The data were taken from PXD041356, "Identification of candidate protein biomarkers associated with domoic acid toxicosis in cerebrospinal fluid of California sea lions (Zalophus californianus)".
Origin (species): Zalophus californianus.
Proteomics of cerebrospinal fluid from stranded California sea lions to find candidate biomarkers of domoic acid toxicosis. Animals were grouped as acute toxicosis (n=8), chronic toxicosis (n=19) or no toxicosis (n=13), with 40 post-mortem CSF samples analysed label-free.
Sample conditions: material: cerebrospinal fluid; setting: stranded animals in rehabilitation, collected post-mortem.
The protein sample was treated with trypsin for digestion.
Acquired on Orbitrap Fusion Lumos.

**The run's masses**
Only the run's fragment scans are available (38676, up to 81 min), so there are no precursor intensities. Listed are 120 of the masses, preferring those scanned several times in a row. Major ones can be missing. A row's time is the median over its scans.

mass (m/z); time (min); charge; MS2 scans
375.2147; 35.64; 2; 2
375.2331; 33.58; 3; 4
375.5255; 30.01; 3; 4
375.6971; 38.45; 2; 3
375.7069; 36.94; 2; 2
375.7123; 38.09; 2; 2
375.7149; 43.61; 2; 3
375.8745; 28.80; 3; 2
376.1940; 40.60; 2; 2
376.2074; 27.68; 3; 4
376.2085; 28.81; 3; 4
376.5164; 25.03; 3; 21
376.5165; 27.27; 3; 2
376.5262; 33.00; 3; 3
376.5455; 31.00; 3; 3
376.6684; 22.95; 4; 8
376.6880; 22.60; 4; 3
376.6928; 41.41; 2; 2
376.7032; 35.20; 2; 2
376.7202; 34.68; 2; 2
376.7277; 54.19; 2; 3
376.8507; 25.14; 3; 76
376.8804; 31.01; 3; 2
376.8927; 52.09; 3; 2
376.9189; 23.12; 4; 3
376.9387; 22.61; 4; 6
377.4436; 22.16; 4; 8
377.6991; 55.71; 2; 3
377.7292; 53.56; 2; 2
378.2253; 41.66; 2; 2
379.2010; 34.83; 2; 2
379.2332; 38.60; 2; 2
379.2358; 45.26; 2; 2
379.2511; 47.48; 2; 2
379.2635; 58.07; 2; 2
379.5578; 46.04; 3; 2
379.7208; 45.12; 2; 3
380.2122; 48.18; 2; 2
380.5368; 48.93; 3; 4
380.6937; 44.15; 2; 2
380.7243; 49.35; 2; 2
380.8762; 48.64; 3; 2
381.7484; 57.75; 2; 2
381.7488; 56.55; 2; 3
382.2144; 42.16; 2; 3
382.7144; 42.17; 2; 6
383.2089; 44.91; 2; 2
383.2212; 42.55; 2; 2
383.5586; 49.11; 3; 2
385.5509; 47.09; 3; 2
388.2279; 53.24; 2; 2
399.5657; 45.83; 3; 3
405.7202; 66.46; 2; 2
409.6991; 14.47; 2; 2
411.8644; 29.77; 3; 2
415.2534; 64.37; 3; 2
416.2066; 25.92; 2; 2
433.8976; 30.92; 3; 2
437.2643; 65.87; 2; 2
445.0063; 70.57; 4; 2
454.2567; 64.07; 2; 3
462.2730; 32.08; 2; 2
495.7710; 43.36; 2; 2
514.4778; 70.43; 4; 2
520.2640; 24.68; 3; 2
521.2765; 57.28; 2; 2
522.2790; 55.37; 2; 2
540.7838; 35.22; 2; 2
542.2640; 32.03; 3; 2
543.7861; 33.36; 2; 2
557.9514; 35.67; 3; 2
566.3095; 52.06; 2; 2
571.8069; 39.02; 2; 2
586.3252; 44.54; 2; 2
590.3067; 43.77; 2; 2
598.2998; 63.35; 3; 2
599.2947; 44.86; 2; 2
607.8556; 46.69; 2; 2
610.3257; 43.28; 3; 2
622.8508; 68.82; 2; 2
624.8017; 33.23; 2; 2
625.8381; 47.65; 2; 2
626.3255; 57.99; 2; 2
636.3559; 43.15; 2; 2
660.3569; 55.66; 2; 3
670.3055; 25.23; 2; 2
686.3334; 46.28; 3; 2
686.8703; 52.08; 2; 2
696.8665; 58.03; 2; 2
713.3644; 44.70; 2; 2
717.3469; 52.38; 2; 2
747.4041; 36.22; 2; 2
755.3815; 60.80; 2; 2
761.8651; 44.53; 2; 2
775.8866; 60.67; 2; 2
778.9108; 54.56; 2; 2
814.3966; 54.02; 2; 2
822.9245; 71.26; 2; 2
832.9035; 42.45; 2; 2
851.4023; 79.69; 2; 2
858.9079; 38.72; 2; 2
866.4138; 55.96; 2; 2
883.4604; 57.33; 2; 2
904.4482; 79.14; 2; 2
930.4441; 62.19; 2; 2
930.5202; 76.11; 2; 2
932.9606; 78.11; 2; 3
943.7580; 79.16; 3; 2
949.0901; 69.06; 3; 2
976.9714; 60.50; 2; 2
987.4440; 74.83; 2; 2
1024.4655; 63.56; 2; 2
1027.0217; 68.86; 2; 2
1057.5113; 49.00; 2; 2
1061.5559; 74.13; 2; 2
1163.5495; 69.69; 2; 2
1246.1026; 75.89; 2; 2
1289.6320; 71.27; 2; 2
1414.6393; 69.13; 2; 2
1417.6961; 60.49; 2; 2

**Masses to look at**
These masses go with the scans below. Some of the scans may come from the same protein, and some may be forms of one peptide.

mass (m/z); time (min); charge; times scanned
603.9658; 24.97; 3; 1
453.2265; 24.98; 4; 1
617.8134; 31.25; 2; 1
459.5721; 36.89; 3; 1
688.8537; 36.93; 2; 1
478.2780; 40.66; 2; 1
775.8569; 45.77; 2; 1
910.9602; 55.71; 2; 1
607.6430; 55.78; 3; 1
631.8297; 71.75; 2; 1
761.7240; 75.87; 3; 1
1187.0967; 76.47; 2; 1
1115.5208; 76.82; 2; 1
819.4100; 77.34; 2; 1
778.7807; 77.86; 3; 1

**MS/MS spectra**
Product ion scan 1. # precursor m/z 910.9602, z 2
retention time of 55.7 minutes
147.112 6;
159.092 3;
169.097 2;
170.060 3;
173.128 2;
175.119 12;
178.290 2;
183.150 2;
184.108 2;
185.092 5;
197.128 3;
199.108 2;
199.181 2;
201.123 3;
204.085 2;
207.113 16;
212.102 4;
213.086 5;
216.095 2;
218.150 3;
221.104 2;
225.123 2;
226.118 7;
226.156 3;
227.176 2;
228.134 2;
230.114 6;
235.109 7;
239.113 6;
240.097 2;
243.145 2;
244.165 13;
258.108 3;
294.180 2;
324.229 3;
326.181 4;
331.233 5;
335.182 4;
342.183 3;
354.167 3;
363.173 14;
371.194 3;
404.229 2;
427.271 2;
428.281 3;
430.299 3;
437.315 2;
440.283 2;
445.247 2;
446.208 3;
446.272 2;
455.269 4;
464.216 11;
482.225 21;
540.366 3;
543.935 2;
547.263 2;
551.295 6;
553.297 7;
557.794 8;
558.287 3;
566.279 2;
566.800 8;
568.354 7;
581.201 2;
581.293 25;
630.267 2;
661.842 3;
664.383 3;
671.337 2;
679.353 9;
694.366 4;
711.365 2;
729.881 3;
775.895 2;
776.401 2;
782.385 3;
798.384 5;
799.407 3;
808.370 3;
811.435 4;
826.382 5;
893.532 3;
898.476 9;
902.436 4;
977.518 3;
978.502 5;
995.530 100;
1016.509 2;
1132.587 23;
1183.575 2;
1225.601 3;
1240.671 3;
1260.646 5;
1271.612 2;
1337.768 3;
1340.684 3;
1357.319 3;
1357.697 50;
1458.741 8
Fragment matches:
- 175.119: y1 +R
- 404.229: y3 +QT
- 551.295: y4 +F
- 664.383: y5 +L
- 811.435: y6 +F
- 898.476: y7 +S
- 995.530: y8 +P
- 1132.587: y9 +H
- 566.800: y9^2+
- 1260.646: y10 +Q
- 1357.697: y11 +P
- 679.353: y11^2+
- 1458.741: y12 +T
- 729.881: y12^2+
- 235.109: b2 +SF
- 363.173: b3 +Q
- 464.216: b4 +T
- 826.382: b7 +PQH
- 977.518: y8-18
- 978.502: y8-17
- 557.794: y9-18^2+
- 558.287: y9-17^2+
- 1340.684: y11-17
- 446.208: b4-18
- 808.370: b7-18
- 207.113: a2
- 798.384: a7
- 902.436: parent-17^2+
- 185.092: internal PS
- 199.108: internal TP
- 212.102: internal QT-18
- 226.118: internal PQ
- 230.114: internal QT
- 445.247: internal PSFL
- 547.263: internal PQHPS
Candidate peptides:
  SFQTPQHPSFLFQTR (very strong, 99%)
Source protein: Galectin-3-binding protein (LOC113939239, A0A6J2FLH2)

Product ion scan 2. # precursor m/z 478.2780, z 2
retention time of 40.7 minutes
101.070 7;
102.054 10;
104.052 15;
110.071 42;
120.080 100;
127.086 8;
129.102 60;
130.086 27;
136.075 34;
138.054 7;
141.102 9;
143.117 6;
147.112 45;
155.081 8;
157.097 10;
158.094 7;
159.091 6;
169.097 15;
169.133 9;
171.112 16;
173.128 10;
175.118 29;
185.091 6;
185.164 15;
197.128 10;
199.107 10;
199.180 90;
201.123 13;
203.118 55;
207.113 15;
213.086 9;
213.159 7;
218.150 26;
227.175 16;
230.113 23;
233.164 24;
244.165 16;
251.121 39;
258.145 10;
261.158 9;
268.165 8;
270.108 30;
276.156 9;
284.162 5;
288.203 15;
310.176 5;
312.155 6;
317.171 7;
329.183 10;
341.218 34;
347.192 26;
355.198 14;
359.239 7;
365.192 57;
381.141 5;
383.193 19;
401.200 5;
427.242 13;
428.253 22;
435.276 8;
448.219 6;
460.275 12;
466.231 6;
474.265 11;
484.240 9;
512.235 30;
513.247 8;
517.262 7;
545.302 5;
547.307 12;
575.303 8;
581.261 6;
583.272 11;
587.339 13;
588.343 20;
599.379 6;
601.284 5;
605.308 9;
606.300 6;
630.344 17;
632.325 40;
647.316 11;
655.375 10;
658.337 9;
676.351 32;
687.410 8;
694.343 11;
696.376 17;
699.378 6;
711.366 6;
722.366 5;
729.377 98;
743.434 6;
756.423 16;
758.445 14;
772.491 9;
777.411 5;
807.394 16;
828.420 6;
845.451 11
Fragment matches:
- 147.112: y1 +K
- 218.150: y2 +A
- 347.192: y3 +E
- 460.275: y4 +L
- 575.303: y5 +D
- 632.325: y6 +G
- 729.377: y7 +P
- 365.192: y7^2+
- 227.175: b2 +II
- 129.102: y1-18
- 130.086: y1-17
- 201.123: y2-17
- 329.183: y3-18
- 711.366: y7-18
- 199.180: a2
- 268.165: internal IPG
- 270.108: internal PGD
- 383.193: internal IPGD
- 512.235: internal PGDLE
- 583.272: internal PGDLEA
- 102.054: Imm-E
Candidate peptides:
  IIPGDLEAK (very strong, 99%)
Source protein: Glutamate decarboxylase 1 (GAD1, A0A6J2CMR2)

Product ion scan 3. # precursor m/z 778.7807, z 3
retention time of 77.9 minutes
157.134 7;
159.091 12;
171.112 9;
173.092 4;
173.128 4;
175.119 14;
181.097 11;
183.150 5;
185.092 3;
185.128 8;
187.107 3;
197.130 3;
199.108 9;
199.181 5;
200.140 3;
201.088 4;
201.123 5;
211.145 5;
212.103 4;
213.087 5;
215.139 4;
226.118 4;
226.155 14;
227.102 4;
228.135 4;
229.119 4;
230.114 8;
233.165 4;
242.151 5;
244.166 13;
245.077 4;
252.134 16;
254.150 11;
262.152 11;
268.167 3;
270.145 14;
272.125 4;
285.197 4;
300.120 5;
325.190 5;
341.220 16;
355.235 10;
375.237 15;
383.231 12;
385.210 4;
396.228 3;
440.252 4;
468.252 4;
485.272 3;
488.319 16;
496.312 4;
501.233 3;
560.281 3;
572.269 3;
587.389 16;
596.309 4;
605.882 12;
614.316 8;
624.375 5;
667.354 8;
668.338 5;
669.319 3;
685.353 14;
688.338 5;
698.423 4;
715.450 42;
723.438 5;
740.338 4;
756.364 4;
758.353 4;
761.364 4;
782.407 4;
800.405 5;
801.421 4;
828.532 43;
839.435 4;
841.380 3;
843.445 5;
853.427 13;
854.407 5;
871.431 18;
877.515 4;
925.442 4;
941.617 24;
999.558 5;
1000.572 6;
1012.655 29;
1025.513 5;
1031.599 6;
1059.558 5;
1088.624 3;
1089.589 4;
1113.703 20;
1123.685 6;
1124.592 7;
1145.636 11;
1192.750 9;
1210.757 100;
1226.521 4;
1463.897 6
Fragment matches:
- 175.119: y1 +R
- 262.152: y2 +S
- 375.237: y3 +L
- 488.319: y4 +L
- 587.389: y5 +V
- 715.450: y6 +Q
- 828.532: y7 +L
- 941.617: y8 +L
- 1012.655: y9 +A
- 1113.703: y10 +T
- 1210.757: y11 +P
- 605.882: y11^2+
- 1463.897: y14 +PGV
- 185.128: b2 +AL
- 485.272: b5 +TQA
- 614.316: b6 +E
- 685.353: b7 +A
- 871.431: b8 +W
- 1025.513: b10 +PG
- 285.197: y5-18^2+
- 698.423: y6-17
- 1192.750: y11-18
- 268.167: b3-18
- 396.228: b4-18
- 468.252: b5-17
- 596.309: b6-18
- 853.427: b8-18
- 854.407: b8-17
- 157.134: a2
- 171.112: internal PT-28
- 173.092: internal TA
- 173.128: internal LS-28
- 181.097: internal PT-18
- 197.130: internal VP
- 199.108: internal PT
- 200.140: internal QV-28
- 201.088: internal AE
- 201.123: internal LS
- 212.103: internal TQ-18
- 215.139: internal LT
- 228.135: internal QV
- 230.114: internal TQ
- 242.151: internal LQ
- 252.134: internal PTA-18
- 254.150: internal PGV
- 270.145: internal PTA
- 272.125: internal AEA
- 341.220: internal LQV
- 355.235: internal LLQ
- 383.231: internal PTAL
- 496.312: internal PTALL
- 624.375: internal PTALLQ
- 159.091: Imm-W
Candidate peptides:
  ALTQAEAWPGVPTALLQVLLSR (very strong, 99%)
Source protein: Galectin-3-binding protein (LOC113939239, A0A6J2FLH2)

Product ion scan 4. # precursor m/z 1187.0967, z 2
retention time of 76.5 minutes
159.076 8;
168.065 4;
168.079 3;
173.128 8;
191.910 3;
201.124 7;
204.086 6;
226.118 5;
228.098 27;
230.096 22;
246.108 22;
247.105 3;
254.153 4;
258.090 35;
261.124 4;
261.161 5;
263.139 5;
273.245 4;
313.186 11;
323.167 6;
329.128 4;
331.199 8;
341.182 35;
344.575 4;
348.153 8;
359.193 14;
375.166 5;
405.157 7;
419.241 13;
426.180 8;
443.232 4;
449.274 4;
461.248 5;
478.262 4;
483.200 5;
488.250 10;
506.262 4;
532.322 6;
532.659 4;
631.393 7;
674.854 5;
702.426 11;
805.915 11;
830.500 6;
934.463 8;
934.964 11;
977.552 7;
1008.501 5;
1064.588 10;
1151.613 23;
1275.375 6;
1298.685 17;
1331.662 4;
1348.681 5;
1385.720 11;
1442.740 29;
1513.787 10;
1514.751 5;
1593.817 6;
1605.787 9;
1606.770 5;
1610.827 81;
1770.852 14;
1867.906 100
Fragment matches:
- 263.139: y2 +PF
- 419.241: y3 +R
- 532.322: y4 +I
- 631.393: y5 +V
- 702.426: y6 +A
- 830.500: y7 +Q
- 977.552: y8 +F
- 1064.588: y9 +S
- 1151.613: y10 +S
- 1298.685: y11 +F
- 1385.720: y12 +S
- 1442.740: y13 +G
- 1513.787: y14 +A
- 1610.827: y15 +P
- 805.915: y15^2+
- 1770.852: y16 +C[Carbamidomethyl]
- 1867.906: y17 +P
- 934.463: y17^2+
- 159.076: b2 +SA
- 246.108: b3 +S
- 359.193: b4 +L
- 506.262: b5 +F
- 1593.817: y15-17
- 228.098: b3-18
- 341.182: b4-18
- 488.250: b5-18
- 331.199: a4
- 478.262: a5
- 173.128: internal SL-28
- 201.124: internal SL
- 226.118: internal PAG
- 230.096: internal PC[Carbamidomethyl]-28
- 258.090: internal PC[Carbamidomethyl]
- 261.161: internal LF
- 329.128: internal C[Carbamidomethyl]PA
- 405.157: internal FPC[Carbamidomethyl]
- 426.180: internal PC[Carbamidomethyl]PA
- 483.200: internal PC[Carbamidomethyl]PAG
- 934.964: y17^2+ isotope
Candidate peptides:
  SASLFPC[Carbamidomethyl]PAGSFSSFQAVIRPF (very strong, 99%)
Source protein: Galectin-3-binding protein (LOC113939239, A0A6J2FLH2)

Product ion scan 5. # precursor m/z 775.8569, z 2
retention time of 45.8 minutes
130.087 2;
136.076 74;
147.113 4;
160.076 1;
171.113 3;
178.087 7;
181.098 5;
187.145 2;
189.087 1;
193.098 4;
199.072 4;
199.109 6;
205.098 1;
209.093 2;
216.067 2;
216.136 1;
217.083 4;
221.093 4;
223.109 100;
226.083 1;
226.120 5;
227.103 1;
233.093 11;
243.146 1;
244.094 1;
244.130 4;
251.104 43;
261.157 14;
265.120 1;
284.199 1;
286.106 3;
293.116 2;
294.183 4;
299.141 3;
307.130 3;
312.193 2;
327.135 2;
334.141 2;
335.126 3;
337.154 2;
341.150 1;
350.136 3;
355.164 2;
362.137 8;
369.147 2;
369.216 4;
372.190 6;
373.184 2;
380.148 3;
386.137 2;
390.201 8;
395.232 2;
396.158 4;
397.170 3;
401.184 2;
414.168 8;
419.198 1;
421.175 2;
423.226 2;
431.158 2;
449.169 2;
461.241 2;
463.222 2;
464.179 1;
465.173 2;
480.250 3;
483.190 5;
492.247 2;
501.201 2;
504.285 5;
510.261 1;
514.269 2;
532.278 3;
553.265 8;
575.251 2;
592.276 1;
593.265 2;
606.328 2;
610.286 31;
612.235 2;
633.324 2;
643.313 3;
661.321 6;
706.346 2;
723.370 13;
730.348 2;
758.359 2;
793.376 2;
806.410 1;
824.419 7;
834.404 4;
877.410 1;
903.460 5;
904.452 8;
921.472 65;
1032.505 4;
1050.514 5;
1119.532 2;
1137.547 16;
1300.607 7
Fragment matches:
- 147.113: y1 +K
- 261.157: y2 +N
- 390.201: y3 +E
- 553.265: y4 +Y
- 610.286: y5 +G
- 723.370: y6 +I
- 824.419: y7 +T
- 921.472: y8 +P
- 461.241: y8^2+
- 1050.514: y9 +E
- 1137.547: y10 +S
- 1300.607: y11 +Y
- 251.104: b2 +SY
- 414.168: b3 +Y
- 501.201: b4 +S
- 130.087: y1-17
- 243.146: y2-18
- 244.130: y2-17
- 372.190: y3-18
- 592.276: y5-18
- 593.265: y5-17
- 706.346: y6-17
- 806.410: y7-18
- 903.460: y8-18
- 904.452: y8-17
- 1032.505: y9-18
- 1119.532: y10-18
- 233.093: b2-18
- 396.158: b3-18
- 483.190: b4-18
- 612.235: b5-18
- 223.109: a2
- 171.113: internal IG
- 181.098: internal PT-18
- 189.087: internal SE-28
- 193.098: internal GY-28
- 199.072: internal SE-18
- 199.109: internal PT
- 209.093: internal EP-18
- 217.083: internal SE
- 221.093: internal GY
- 226.083: internal EN-18
- 227.103: internal EP
- 244.094: internal EN
- 265.120: internal YE-28
- 293.116: internal YE
- 294.183: internal PTI-18
- 299.141: internal YY-28
- 312.193: internal PTI
- 327.135: internal YY
- 350.136: internal GYE
- 362.137: internal YSE-18
- 369.216: internal PTIG
- 380.148: internal YSE
- 463.222: internal IGYE
- 464.179: internal GYEN
- 532.278: internal PTIGY
- 661.321: internal PTIGYE
- 136.076: Imm-Y
Candidate peptides:
  SYYSEPTIGYENK (very strong, 99%)
Source protein: Galectin-3-binding protein (LOC113939239, A0A6J2FLH2)

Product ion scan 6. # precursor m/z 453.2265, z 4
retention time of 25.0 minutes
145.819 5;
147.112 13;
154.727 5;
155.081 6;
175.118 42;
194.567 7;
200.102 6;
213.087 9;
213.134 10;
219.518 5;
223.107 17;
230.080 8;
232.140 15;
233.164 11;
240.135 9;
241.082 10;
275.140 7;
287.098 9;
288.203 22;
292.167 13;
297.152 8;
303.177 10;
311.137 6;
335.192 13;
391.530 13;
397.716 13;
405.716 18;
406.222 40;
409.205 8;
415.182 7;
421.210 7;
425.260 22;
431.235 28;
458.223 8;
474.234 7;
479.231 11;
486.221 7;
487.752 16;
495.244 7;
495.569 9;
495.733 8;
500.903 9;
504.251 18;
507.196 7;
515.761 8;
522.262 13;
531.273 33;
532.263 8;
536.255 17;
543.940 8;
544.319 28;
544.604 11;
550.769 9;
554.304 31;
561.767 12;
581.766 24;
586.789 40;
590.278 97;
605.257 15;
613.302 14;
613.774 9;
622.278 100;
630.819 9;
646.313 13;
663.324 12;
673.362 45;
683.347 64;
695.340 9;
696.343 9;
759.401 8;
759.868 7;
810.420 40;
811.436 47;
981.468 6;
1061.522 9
Fragment matches:
- 175.118: y1 +R
- 288.203: y2 +L
- 425.260: y3 +H
- 213.134: y3^2+
- 554.304: y4 +E
- 683.347: y5 +E
- 811.436: y6 +K
- 406.222: y6^2+
- 487.752: y7^2+ +Y
- 1061.522: y8 +S
- 531.273: y8^2+
- 630.819: y10^2+ +AQ
- 695.340: y11^2+ +E
- 759.868: y12^2+ +E
- 292.167: b2 +YK
- 421.210: b3 +E
- 397.716: y6-17^2+
- 522.262: y8-18^2+
- 586.789: y9-17^2+
- 275.140: b2-17
- 458.223: internal KEEA
Candidate peptides:
  YKEEAQSYKEEHLR (very strong, 99%)
Source protein: Exocyst complex component 3 (EXOC3, A0A6J2E4J5)
Likely also present: IGDNM[Oxidation]HELQQR, 3+, precursor 452.88. Ions: y2 303.177, y3 431.235, y4 544.319, y5 673.362, y6 810.420

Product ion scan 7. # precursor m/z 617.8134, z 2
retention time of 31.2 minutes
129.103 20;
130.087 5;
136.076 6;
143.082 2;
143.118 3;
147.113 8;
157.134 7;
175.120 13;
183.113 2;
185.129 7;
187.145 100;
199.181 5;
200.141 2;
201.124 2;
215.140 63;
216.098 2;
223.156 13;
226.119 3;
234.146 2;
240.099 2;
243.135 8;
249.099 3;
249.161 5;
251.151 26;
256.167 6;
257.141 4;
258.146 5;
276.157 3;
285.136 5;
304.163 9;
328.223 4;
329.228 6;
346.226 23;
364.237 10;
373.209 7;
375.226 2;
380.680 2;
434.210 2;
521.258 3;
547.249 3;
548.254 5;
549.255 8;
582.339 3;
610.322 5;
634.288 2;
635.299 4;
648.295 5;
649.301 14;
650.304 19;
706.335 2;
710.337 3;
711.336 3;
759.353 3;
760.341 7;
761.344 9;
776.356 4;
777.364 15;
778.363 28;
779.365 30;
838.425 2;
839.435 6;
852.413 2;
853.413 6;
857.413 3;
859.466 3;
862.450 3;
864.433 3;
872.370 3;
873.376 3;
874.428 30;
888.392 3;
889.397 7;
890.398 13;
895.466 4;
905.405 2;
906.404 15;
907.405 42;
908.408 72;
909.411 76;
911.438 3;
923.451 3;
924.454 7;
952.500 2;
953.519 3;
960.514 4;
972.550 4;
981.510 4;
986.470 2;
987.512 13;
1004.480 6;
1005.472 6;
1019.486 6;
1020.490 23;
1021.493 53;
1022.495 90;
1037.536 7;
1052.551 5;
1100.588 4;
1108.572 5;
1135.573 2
Fragment matches: no ion series assigned
Candidate peptides: unidentified
A peptide near this m/z would explain some peaks: KALAAAGYDVEK, 2+, precursor 618.34. Ions: y1 147.113, b2 200.141, y2 276.157, y3 375.226, y6 710.337, y8 852.413, y9 923.451, b10 960.514

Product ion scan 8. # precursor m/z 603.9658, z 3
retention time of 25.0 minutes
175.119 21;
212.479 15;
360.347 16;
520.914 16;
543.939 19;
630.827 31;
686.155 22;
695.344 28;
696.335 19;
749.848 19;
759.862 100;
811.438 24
Same neutral mass as scan 6, at another charge and at about the same time. Shared peaks include scan 6's y1, y6, y10^2+, y11^2+ and y12^2+.
Fragment matches:
- 175.119: y1 +R
- 811.438: y6
- 630.827: y10^2+
- 695.344: y11^2+ +E
- 759.862: y12^2+ +E
Candidate peptides:
  YKEEAQSYKEEHLR (strong, 90%)
Source protein: Exocyst complex component 3 (EXOC3, A0A6J2E4J5)

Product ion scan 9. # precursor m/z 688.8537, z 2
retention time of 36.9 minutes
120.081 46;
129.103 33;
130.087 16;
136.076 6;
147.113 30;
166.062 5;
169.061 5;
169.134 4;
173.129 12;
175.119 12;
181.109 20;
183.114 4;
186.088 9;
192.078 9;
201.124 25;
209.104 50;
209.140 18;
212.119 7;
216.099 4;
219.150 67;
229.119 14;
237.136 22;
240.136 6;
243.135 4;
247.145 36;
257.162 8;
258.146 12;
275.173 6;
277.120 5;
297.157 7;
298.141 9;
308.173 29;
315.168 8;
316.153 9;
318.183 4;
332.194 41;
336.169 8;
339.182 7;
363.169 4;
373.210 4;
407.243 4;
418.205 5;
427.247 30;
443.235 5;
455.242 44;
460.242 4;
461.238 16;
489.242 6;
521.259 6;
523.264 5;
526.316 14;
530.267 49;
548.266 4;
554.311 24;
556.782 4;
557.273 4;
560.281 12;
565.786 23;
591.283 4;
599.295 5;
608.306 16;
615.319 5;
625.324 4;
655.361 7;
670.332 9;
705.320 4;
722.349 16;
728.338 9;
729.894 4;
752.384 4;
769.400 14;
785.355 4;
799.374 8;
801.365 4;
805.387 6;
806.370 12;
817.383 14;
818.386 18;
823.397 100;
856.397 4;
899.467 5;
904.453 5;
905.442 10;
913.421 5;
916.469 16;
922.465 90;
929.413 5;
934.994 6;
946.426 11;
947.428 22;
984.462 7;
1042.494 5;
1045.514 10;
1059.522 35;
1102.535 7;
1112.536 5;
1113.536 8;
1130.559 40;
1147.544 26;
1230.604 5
Fragment matches:
- 147.113: y1 +K
- 275.173: y2 +Q
- 332.194: y3 +G
- 461.238: y4 +E
- 608.306: y5 +F
- 722.349: y6 +N
- 823.397: y7 +T
- 922.465: y8 +V
- 1059.522: y9 +H
- 530.267: y9^2+
- 1130.559: y10 +A
- 565.786: y10^2+
- 615.319: y11^2+ +V
- 247.145: b2 +FV
- 318.183: b3 +A
- 455.242: b4 +H
- 554.311: b5 +V
- 655.361: b6 +T
- 769.400: b7 +N
- 916.469: b8 +F
- 1045.514: b9 +E
- 523.264: b9^2+
- 1102.535: b10 +G
- 1230.604: b11 +Q
- 129.103: y1-18
- 130.087: y1-17
- 257.162: y2-18
- 258.146: y2-17
- 315.168: y3-17
- 591.283: y5-17
- 705.320: y6-17
- 805.387: y7-18
- 806.370: y7-17
- 904.453: y8-18
- 905.442: y8-17
- 1042.494: y9-17
- 521.259: y9-18^2+
- 1113.536: y10-17
- 556.782: y10-18^2+
- 557.273: y10-17^2+
- 219.150: a2
- 427.247: a4
- 526.316: a5
- 173.129: internal VT-28
- 181.109: internal AH-28
- 183.114: internal VT-18
- 186.088: internal GQ
- 201.124: internal VT
- 209.104: internal AH
- 209.140: internal HV-28
- 216.099: internal TN
- 237.136: internal HV
- 277.120: internal FE
- 308.173: internal VAH
- 363.169: internal TNF
- 407.243: internal VAHV
- 120.081: Imm-F
Candidate peptides:
  FVAHVTNFEGQK (very strong, 99%)
Source protein: Galectin-3-binding protein (LOC113939239, A0A6J2FLH2)
Likely also present: VESLEQEAANER, 2+, precursor 687.83. Ions: y1 175.119, b2 229.119, b3 316.153, y3 418.205, y4 489.242, y5 560.281, y7 817.383, y8 946.426

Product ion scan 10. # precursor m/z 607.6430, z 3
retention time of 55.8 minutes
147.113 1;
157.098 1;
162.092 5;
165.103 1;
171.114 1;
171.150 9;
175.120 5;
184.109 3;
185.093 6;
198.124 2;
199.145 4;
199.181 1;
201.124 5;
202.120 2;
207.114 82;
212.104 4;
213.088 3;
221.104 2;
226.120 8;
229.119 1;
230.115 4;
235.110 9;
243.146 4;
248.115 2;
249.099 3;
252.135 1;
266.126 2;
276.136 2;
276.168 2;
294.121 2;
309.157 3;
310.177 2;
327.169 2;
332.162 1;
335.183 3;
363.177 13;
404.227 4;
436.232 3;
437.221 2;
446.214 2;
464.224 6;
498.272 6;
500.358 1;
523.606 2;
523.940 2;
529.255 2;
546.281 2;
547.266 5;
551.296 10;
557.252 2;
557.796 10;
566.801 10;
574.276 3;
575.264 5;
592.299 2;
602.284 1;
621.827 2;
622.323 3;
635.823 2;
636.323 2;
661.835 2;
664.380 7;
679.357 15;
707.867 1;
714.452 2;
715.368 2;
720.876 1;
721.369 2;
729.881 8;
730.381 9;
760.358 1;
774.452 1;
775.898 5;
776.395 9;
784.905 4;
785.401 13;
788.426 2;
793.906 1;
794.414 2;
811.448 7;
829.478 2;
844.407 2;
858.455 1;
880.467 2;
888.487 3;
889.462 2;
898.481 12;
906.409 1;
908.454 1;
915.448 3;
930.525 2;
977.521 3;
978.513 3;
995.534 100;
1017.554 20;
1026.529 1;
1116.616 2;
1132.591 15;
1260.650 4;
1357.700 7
Same neutral mass as scan 1, in a different charge state and at about the same time. Shared peaks include that scan's y7, y8, y9, y9^2+, y10, y11, y11^2+ and y12^2+.
Fragment matches:
- 175.120: y1 +R
- 276.168: y2 +T
- 404.227: y3 +Q
- 551.296: y4 +F
- 664.380: y5 +L
- 811.448: y6 +F
- 898.481: y7 +S
- 995.534: y8 +P
- 498.272: y8^2+
- 1132.591: y9 +H
- 566.801: y9^2+
- 1260.650: y10 +Q
- 1357.700: y11 +P
- 679.357: y11^2+
- 729.881: y12^2+ +T
- 793.906: y13^2+ +Q
- 235.110: b2 +SF
- 635.823: b11^2+
- 880.467: y7-18
- 977.521: y8-18
- 978.513: y8-17
- 557.796: y9-18^2+
- 621.827: y10-18^2+
- 622.323: y10-17^2+
- 720.876: y12-18^2+
- 721.369: y12-17^2+
- 784.905: y13-18^2+
- 785.401: y13-17^2+
- 906.409: b8-17
- 207.114: a2
- 157.098: internal PS-28
- 185.093: internal PS
- 198.124: internal PQ-28
- 202.120: internal QT-28
- 212.104: internal QT-18
- 226.120: internal PQ
- 230.115: internal QT
- 266.126: internal QH
- 276.136: internal FQ
- 309.157: internal QTP-18
- 327.169: internal QTP
- 332.162: internal PSF
- 363.177: internal PQH
- 464.224: internal TPQH
- 547.266: internal PQHPS
- 636.323: b11^2+ isotope
- 730.381: y12^2+ isotope
- 794.414: y13^2+ isotope
Candidate peptides:
  SFQTPQHPSFLFQTR (very strong, 99%)
Source protein: Galectin-3-binding protein (LOC113939239, A0A6J2FLH2)

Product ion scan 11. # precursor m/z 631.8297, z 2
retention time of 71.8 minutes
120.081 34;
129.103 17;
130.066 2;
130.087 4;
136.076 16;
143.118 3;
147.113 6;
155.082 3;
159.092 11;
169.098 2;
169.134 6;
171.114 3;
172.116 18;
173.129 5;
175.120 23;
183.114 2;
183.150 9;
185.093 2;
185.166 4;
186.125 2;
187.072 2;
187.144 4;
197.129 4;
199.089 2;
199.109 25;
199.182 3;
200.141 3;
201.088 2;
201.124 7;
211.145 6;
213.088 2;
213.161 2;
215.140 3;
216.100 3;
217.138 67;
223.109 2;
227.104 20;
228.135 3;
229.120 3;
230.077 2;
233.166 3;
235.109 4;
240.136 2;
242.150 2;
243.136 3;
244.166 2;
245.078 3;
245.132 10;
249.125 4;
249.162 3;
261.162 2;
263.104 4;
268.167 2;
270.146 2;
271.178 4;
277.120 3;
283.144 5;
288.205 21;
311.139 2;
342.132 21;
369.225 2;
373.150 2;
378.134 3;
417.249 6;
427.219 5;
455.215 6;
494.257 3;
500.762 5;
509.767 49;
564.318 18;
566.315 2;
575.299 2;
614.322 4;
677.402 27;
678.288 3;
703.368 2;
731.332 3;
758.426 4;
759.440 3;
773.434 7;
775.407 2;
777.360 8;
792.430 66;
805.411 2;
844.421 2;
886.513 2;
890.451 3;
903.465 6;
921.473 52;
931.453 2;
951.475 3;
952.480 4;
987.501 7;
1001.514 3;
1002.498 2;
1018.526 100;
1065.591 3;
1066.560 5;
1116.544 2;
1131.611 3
Fragment matches:
- 175.120: y1 +R
- 288.205: y2 +L
- 417.249: y3 +E
- 564.318: y4 +F
- 677.402: y5 +L
- 792.430: y6 +D
- 921.473: y7 +E
- 1018.526: y8 +P
- 509.767: y8^2+
- 1131.611: y9 +L
- 566.315: y9^2+
- 245.132: b2 +ML
- 271.178: y2-17
- 775.407: y6-17
- 903.465: y7-18
- 500.762: y8-18^2+
- 217.138: a2
- 183.150: internal LP-28
- 199.109: internal PE-28
- 201.124: internal DL-28
- 211.145: internal LP
- 215.140: internal EL-28
- 227.104: internal PE
- 229.120: internal DL
- 233.166: internal LF-28
- 243.136: internal EL
- 245.078: internal ED
- 249.125: internal FE-28
- 261.162: internal LF
- 277.120: internal FE
- 342.132: internal PED
- 455.215: internal LPED
- 731.332: internal PEDLFE
- 120.081: Imm-F
Candidate peptides:
  MLPEDLFELR (very strong, 99%)
Source protein: Galectin-3-binding protein (LOC113939239, A0A6J2FLH2)

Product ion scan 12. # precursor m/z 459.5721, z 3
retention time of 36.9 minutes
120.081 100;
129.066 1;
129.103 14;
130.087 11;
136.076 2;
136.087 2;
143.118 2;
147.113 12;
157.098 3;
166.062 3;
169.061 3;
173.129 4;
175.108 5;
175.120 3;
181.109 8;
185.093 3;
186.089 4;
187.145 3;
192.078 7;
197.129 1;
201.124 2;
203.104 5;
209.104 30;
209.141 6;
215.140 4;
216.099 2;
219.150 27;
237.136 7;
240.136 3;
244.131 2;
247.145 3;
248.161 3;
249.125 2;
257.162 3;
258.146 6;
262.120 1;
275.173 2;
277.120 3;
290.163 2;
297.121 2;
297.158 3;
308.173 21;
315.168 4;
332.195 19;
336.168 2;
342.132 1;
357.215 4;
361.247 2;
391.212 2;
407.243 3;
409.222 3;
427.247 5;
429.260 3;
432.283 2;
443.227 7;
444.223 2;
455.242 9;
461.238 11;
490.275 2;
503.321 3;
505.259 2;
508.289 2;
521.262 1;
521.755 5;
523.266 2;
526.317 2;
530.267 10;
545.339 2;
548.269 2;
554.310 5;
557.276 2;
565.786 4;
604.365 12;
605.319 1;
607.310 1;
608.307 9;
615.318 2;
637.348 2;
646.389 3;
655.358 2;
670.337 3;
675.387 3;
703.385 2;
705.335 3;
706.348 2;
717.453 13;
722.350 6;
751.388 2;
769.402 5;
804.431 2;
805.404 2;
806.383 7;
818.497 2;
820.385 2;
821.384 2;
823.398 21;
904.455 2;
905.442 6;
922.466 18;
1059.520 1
The same neutral mass as scan 9, at another charge and at about the same time. The peaks in common include that scan's y5, y6, y7, y8, y9, y9^2+, y10^2+ and y11^2+.
Fragment matches:
- 147.113: y1 +K
- 275.173: y2 +Q
- 332.195: y3 +G
- 461.238: y4 +E
- 608.307: y5 +F
- 722.350: y6 +N
- 823.398: y7 +T
- 922.466: y8 +V
- 1059.520: y9 +H
- 530.267: y9^2+
- 565.786: y10^2+ +A
- 615.318: y11^2+ +V
- 247.145: b2 +FV
- 455.242: b4 +AH
- 554.310: b5 +V
- 655.358: b6 +T
- 769.402: b7 +N
- 523.266: b9^2+ +FE
- 129.103: y1-18
- 130.087: y1-17
- 257.162: y2-18
- 258.146: y2-17
- 315.168: y3-17
- 443.227: y4-18
- 904.455: y8-18
- 905.442: y8-17
- 521.262: y9-18^2+
- 521.755: y9-17^2+
- 557.276: y10-17^2+
- 637.348: b6-18
- 751.388: b7-18
- 219.150: a2
- 427.247: a4
- 526.317: a5
- 173.129: internal VT-28
- 181.109: internal AH-28
- 186.089: internal GQ
- 201.124: internal VT
- 209.104: internal AH
- 209.141: internal HV-28
- 216.099: internal TN
- 237.136: internal HV
- 249.125: internal FE-28
- 262.120: internal NF
- 277.120: internal FE
- 308.173: internal VAH
- 407.243: internal VAHV
- 409.222: internal AHVT
- 120.081: Imm-F
Candidate peptides:
  FVAHVTNFEGQK (very strong, 99%)
Source protein: Galectin-3-binding protein (LOC113939239, A0A6J2FLH2)

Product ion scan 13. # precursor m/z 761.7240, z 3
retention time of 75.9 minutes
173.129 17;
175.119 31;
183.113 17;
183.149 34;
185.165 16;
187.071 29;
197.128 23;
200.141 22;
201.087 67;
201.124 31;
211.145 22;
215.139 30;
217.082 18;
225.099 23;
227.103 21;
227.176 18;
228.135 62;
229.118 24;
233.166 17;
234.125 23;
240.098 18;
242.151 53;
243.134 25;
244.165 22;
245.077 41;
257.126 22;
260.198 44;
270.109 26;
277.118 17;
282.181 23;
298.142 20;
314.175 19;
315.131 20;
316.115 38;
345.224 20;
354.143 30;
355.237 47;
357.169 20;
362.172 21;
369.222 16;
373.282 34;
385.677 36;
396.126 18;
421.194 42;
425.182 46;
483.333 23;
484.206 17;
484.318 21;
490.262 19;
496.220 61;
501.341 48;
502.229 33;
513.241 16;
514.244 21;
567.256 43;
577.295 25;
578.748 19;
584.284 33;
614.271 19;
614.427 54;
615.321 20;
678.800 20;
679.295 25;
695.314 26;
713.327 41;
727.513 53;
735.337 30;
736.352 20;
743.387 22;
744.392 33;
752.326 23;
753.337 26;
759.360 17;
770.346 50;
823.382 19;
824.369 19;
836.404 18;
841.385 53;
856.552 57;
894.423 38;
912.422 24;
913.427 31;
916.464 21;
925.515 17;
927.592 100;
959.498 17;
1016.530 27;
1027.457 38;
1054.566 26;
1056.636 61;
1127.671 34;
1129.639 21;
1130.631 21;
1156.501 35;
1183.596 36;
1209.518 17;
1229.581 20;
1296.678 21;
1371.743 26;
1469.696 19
Fragment matches:
- 260.198: y2 +LK
- 373.282: y3 +L
- 501.341: y4 +Q
- 614.427: y5 +I
- 727.513: y6 +I
- 856.552: y7 +E
- 927.592: y8 +A
- 1056.636: y9 +E
- 1127.671: y10 +A
- 1371.743: y12 +DE
- 257.126: b3 +QGA
- 513.241: b7
- 584.284: b8 +A
- 713.327: b9 +E
- 770.346: b10 +G
- 841.385: b11 +A
- 912.422: b12 +A
- 1027.457: b13 +D
- 1156.501: b14 +E
- 483.333: y4-18
- 484.318: y4-17
- 240.098: b3-17
- 354.143: b5-17
- 425.182: b6-17
- 496.220: b7-17
- 567.256: b8-17
- 695.314: b9-18
- 823.382: b11-18
- 824.369: b11-17
- 894.423: b12-18
- 1209.518: b15-18
- 187.071: internal EG
- 201.087: internal AE
- 215.139: internal EI-28
- 217.082: internal DE-28
- 227.176: internal II
- 242.151: internal IQ
- 243.134: internal EI
- 245.077: internal DE
- 314.175: internal AEI
- 315.131: internal GAAD
- 316.115: internal ADE
- 355.237: internal IIQ
Candidate peptides:
  QGAGGAAAEGAADEAEAEIIQLLK (very strong, 99%)
Source protein: Tetratricopeptide repeat protein 19, mitochondrial (TTC19, A0A6J2FN13)

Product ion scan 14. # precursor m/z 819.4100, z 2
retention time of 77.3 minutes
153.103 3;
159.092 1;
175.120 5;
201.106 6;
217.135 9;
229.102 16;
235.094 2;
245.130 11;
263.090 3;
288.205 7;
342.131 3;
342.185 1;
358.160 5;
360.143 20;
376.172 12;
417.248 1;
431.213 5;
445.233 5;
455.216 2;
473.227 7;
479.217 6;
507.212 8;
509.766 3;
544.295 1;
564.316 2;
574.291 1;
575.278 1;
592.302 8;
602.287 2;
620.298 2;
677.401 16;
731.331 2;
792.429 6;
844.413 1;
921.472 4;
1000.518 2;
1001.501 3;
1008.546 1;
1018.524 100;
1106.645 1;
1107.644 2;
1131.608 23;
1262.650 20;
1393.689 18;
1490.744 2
Compared with scan 11, the neutral mass is about 375.16 Da heavier. Shared peaks include scan 11's y3, y4, y5, y6, y7, y8, y8^2+ and y9. Moved by the same mass: that scan's b2 to 620.298 (b5 here).
Fragment matches:
- 175.120: y1 +R
- 288.205: y2 +L
- 417.248: y3 +E
- 564.316: y4 +F
- 677.401: y5 +L
- 792.429: y6 +D
- 921.472: y7 +E
- 1018.524: y8 +P
- 509.766: y8^2+
- 1131.608: y9 +L
- 1262.650: y10 +M
- 1393.689: y11 +M
- 1490.744: y12 +P
- 245.130: b2 +FP
- 376.172: b3 +M
- 507.212: b4 +M
- 620.298: b5 +L
- 1000.518: y8-18
- 1001.501: y8-17
- 358.160: b3-18
- 602.287: b5-18
- 217.135: a2
- 479.217: a4
- 592.302: a5
- 201.106: internal PM-28
- 229.102: internal PM
- 235.094: internal MM-28
- 263.090: internal MM
- 342.131: internal PED
- 342.185: internal MLP
- 360.143: internal PMM
- 455.216: internal LPED
- 473.227: internal PMML
- 731.331: internal PEDLFE
Candidate peptides:
  FPMMLPEDLFELR (very strong, 99%)
Source protein: Galectin-3-binding protein (LOC113939239, A0A6J2FLH2)

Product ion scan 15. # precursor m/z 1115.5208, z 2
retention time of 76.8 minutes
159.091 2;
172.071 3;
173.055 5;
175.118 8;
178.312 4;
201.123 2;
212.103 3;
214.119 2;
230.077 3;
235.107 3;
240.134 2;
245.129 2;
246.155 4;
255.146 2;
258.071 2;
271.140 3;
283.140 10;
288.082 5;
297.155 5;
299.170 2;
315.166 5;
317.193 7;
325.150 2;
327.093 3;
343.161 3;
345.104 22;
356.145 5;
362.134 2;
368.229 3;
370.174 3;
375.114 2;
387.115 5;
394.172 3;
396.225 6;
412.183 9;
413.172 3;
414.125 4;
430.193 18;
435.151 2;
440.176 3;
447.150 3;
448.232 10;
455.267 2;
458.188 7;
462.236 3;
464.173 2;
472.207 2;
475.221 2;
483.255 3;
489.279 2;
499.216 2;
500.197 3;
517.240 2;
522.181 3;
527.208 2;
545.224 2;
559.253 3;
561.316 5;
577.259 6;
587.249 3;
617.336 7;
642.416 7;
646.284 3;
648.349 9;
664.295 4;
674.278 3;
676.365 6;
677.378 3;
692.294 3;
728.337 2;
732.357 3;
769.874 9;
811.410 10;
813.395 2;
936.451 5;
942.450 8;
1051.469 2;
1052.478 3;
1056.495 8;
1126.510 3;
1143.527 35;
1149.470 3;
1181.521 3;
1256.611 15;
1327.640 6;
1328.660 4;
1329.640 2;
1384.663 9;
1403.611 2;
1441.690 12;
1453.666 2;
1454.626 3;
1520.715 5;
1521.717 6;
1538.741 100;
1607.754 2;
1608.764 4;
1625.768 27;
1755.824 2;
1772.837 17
Fragment matches:
- 175.118: y1 +R
- 246.155: y2 +A
- 317.193: y3 +A
- 448.232: y4 +M
- 561.316: y5 +I
- 648.349: y6 +S
- 811.410: y7 +Y
- 942.450: y8 +M
- 1056.495: y9 +N
- 1143.527: y10 +S
- 1256.611: y11 +I
- 1327.640: y12 +A
- 1384.663: y13 +G
- 1441.690: y14 +G
- 1538.741: y15 +P
- 769.874: y15^2+
- 1625.768: y16 +S
- 813.395: y16^2+
- 1772.837: y17 +F
- 173.055: b2 +DG
- 288.082: b3 +D
- 345.104: b4 +G
- 458.188: b5 +I
- 1126.510: y10-17
- 1521.717: y15-17
- 1607.754: y16-18
- 1755.824: y17-17
- 327.093: b4-18
- 440.176: b5-18
- 587.249: b6-18
- 674.278: b7-18
- 430.193: a5
- 201.123: internal IS
- 212.103: internal PGG
- 230.077: internal GDG
- 235.107: internal FS
- 245.129: internal IM
- 283.140: internal PGGA
- 297.155: internal ISN-18
- 299.170: internal GGAI
- 315.166: internal ISN
- 343.161: internal GDGI
- 396.225: internal PGGAI
- 483.255: internal PGGAIS
- 1608.764: y16-18 isotope
Candidate peptides:
  DGDGIFSPGGAISNMYSIMAAR (very strong, 99%)
Source protein: Glutamate decarboxylase 1 (GAD1, A0A6J2CMR2)

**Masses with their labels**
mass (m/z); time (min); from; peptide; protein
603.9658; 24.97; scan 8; YKEEAQSYKEEHLR; EXOC3
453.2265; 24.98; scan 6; YKEEAQSYKEEHLR; EXOC3
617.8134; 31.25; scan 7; unassigned; -
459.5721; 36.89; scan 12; FVAHVTNFEGQK; Galectin-3-binding protein (A0A6J2FLH2)
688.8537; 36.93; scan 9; FVAHVTNFEGQK; Galectin-3-binding protein (A0A6J2FLH2)
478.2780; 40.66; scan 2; IIPGDLEAK; GAD1
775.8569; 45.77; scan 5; SYYSEPTIGYENK; Galectin-3-binding protein (A0A6J2FLH2)
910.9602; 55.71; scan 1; SFQTPQHPSFLFQTR; Galectin-3-binding protein (A0A6J2FLH2)
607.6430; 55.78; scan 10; SFQTPQHPSFLFQTR; Galectin-3-binding protein (A0A6J2FLH2)
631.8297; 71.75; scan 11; MLPEDLFELR; Galectin-3-binding protein (A0A6J2FLH2)
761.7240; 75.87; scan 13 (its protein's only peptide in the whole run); QGAGGAAAEGAADEAEAEIIQLLK; TTC19 (rests on one peptide)
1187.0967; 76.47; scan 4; SASLFPC[Carbamidomethyl]PAGSFSSFQAVIRPF; Galectin-3-binding protein (A0A6J2FLH2)
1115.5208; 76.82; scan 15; DGDGIFSPGGAISNMYSIMAAR; GAD1
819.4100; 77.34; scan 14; FPMMLPEDLFELR; Galectin-3-binding protein (A0A6J2FLH2)
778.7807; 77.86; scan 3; ALTQAEAWPGVPTALLQVLLSR; Galectin-3-binding protein (A0A6J2FLH2)

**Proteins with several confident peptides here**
- Scans 1, 3, 4, 5, 9, 10, 11, 12 and 14: 7 peptides of Galectin-3-binding protein (LOC113939239, A0A6J2FLH2). These scans cover residues 598-619, 657-669, 737-751, 786-798, 807-818 and 832-853 of its 862 residues.
- Scans 2 and 15: 2 peptides of Glutamate decarboxylase 1 (GAD1, A0A6J2CMR2). These scans cover residues 243-264 and 319-327 of its 594 residues.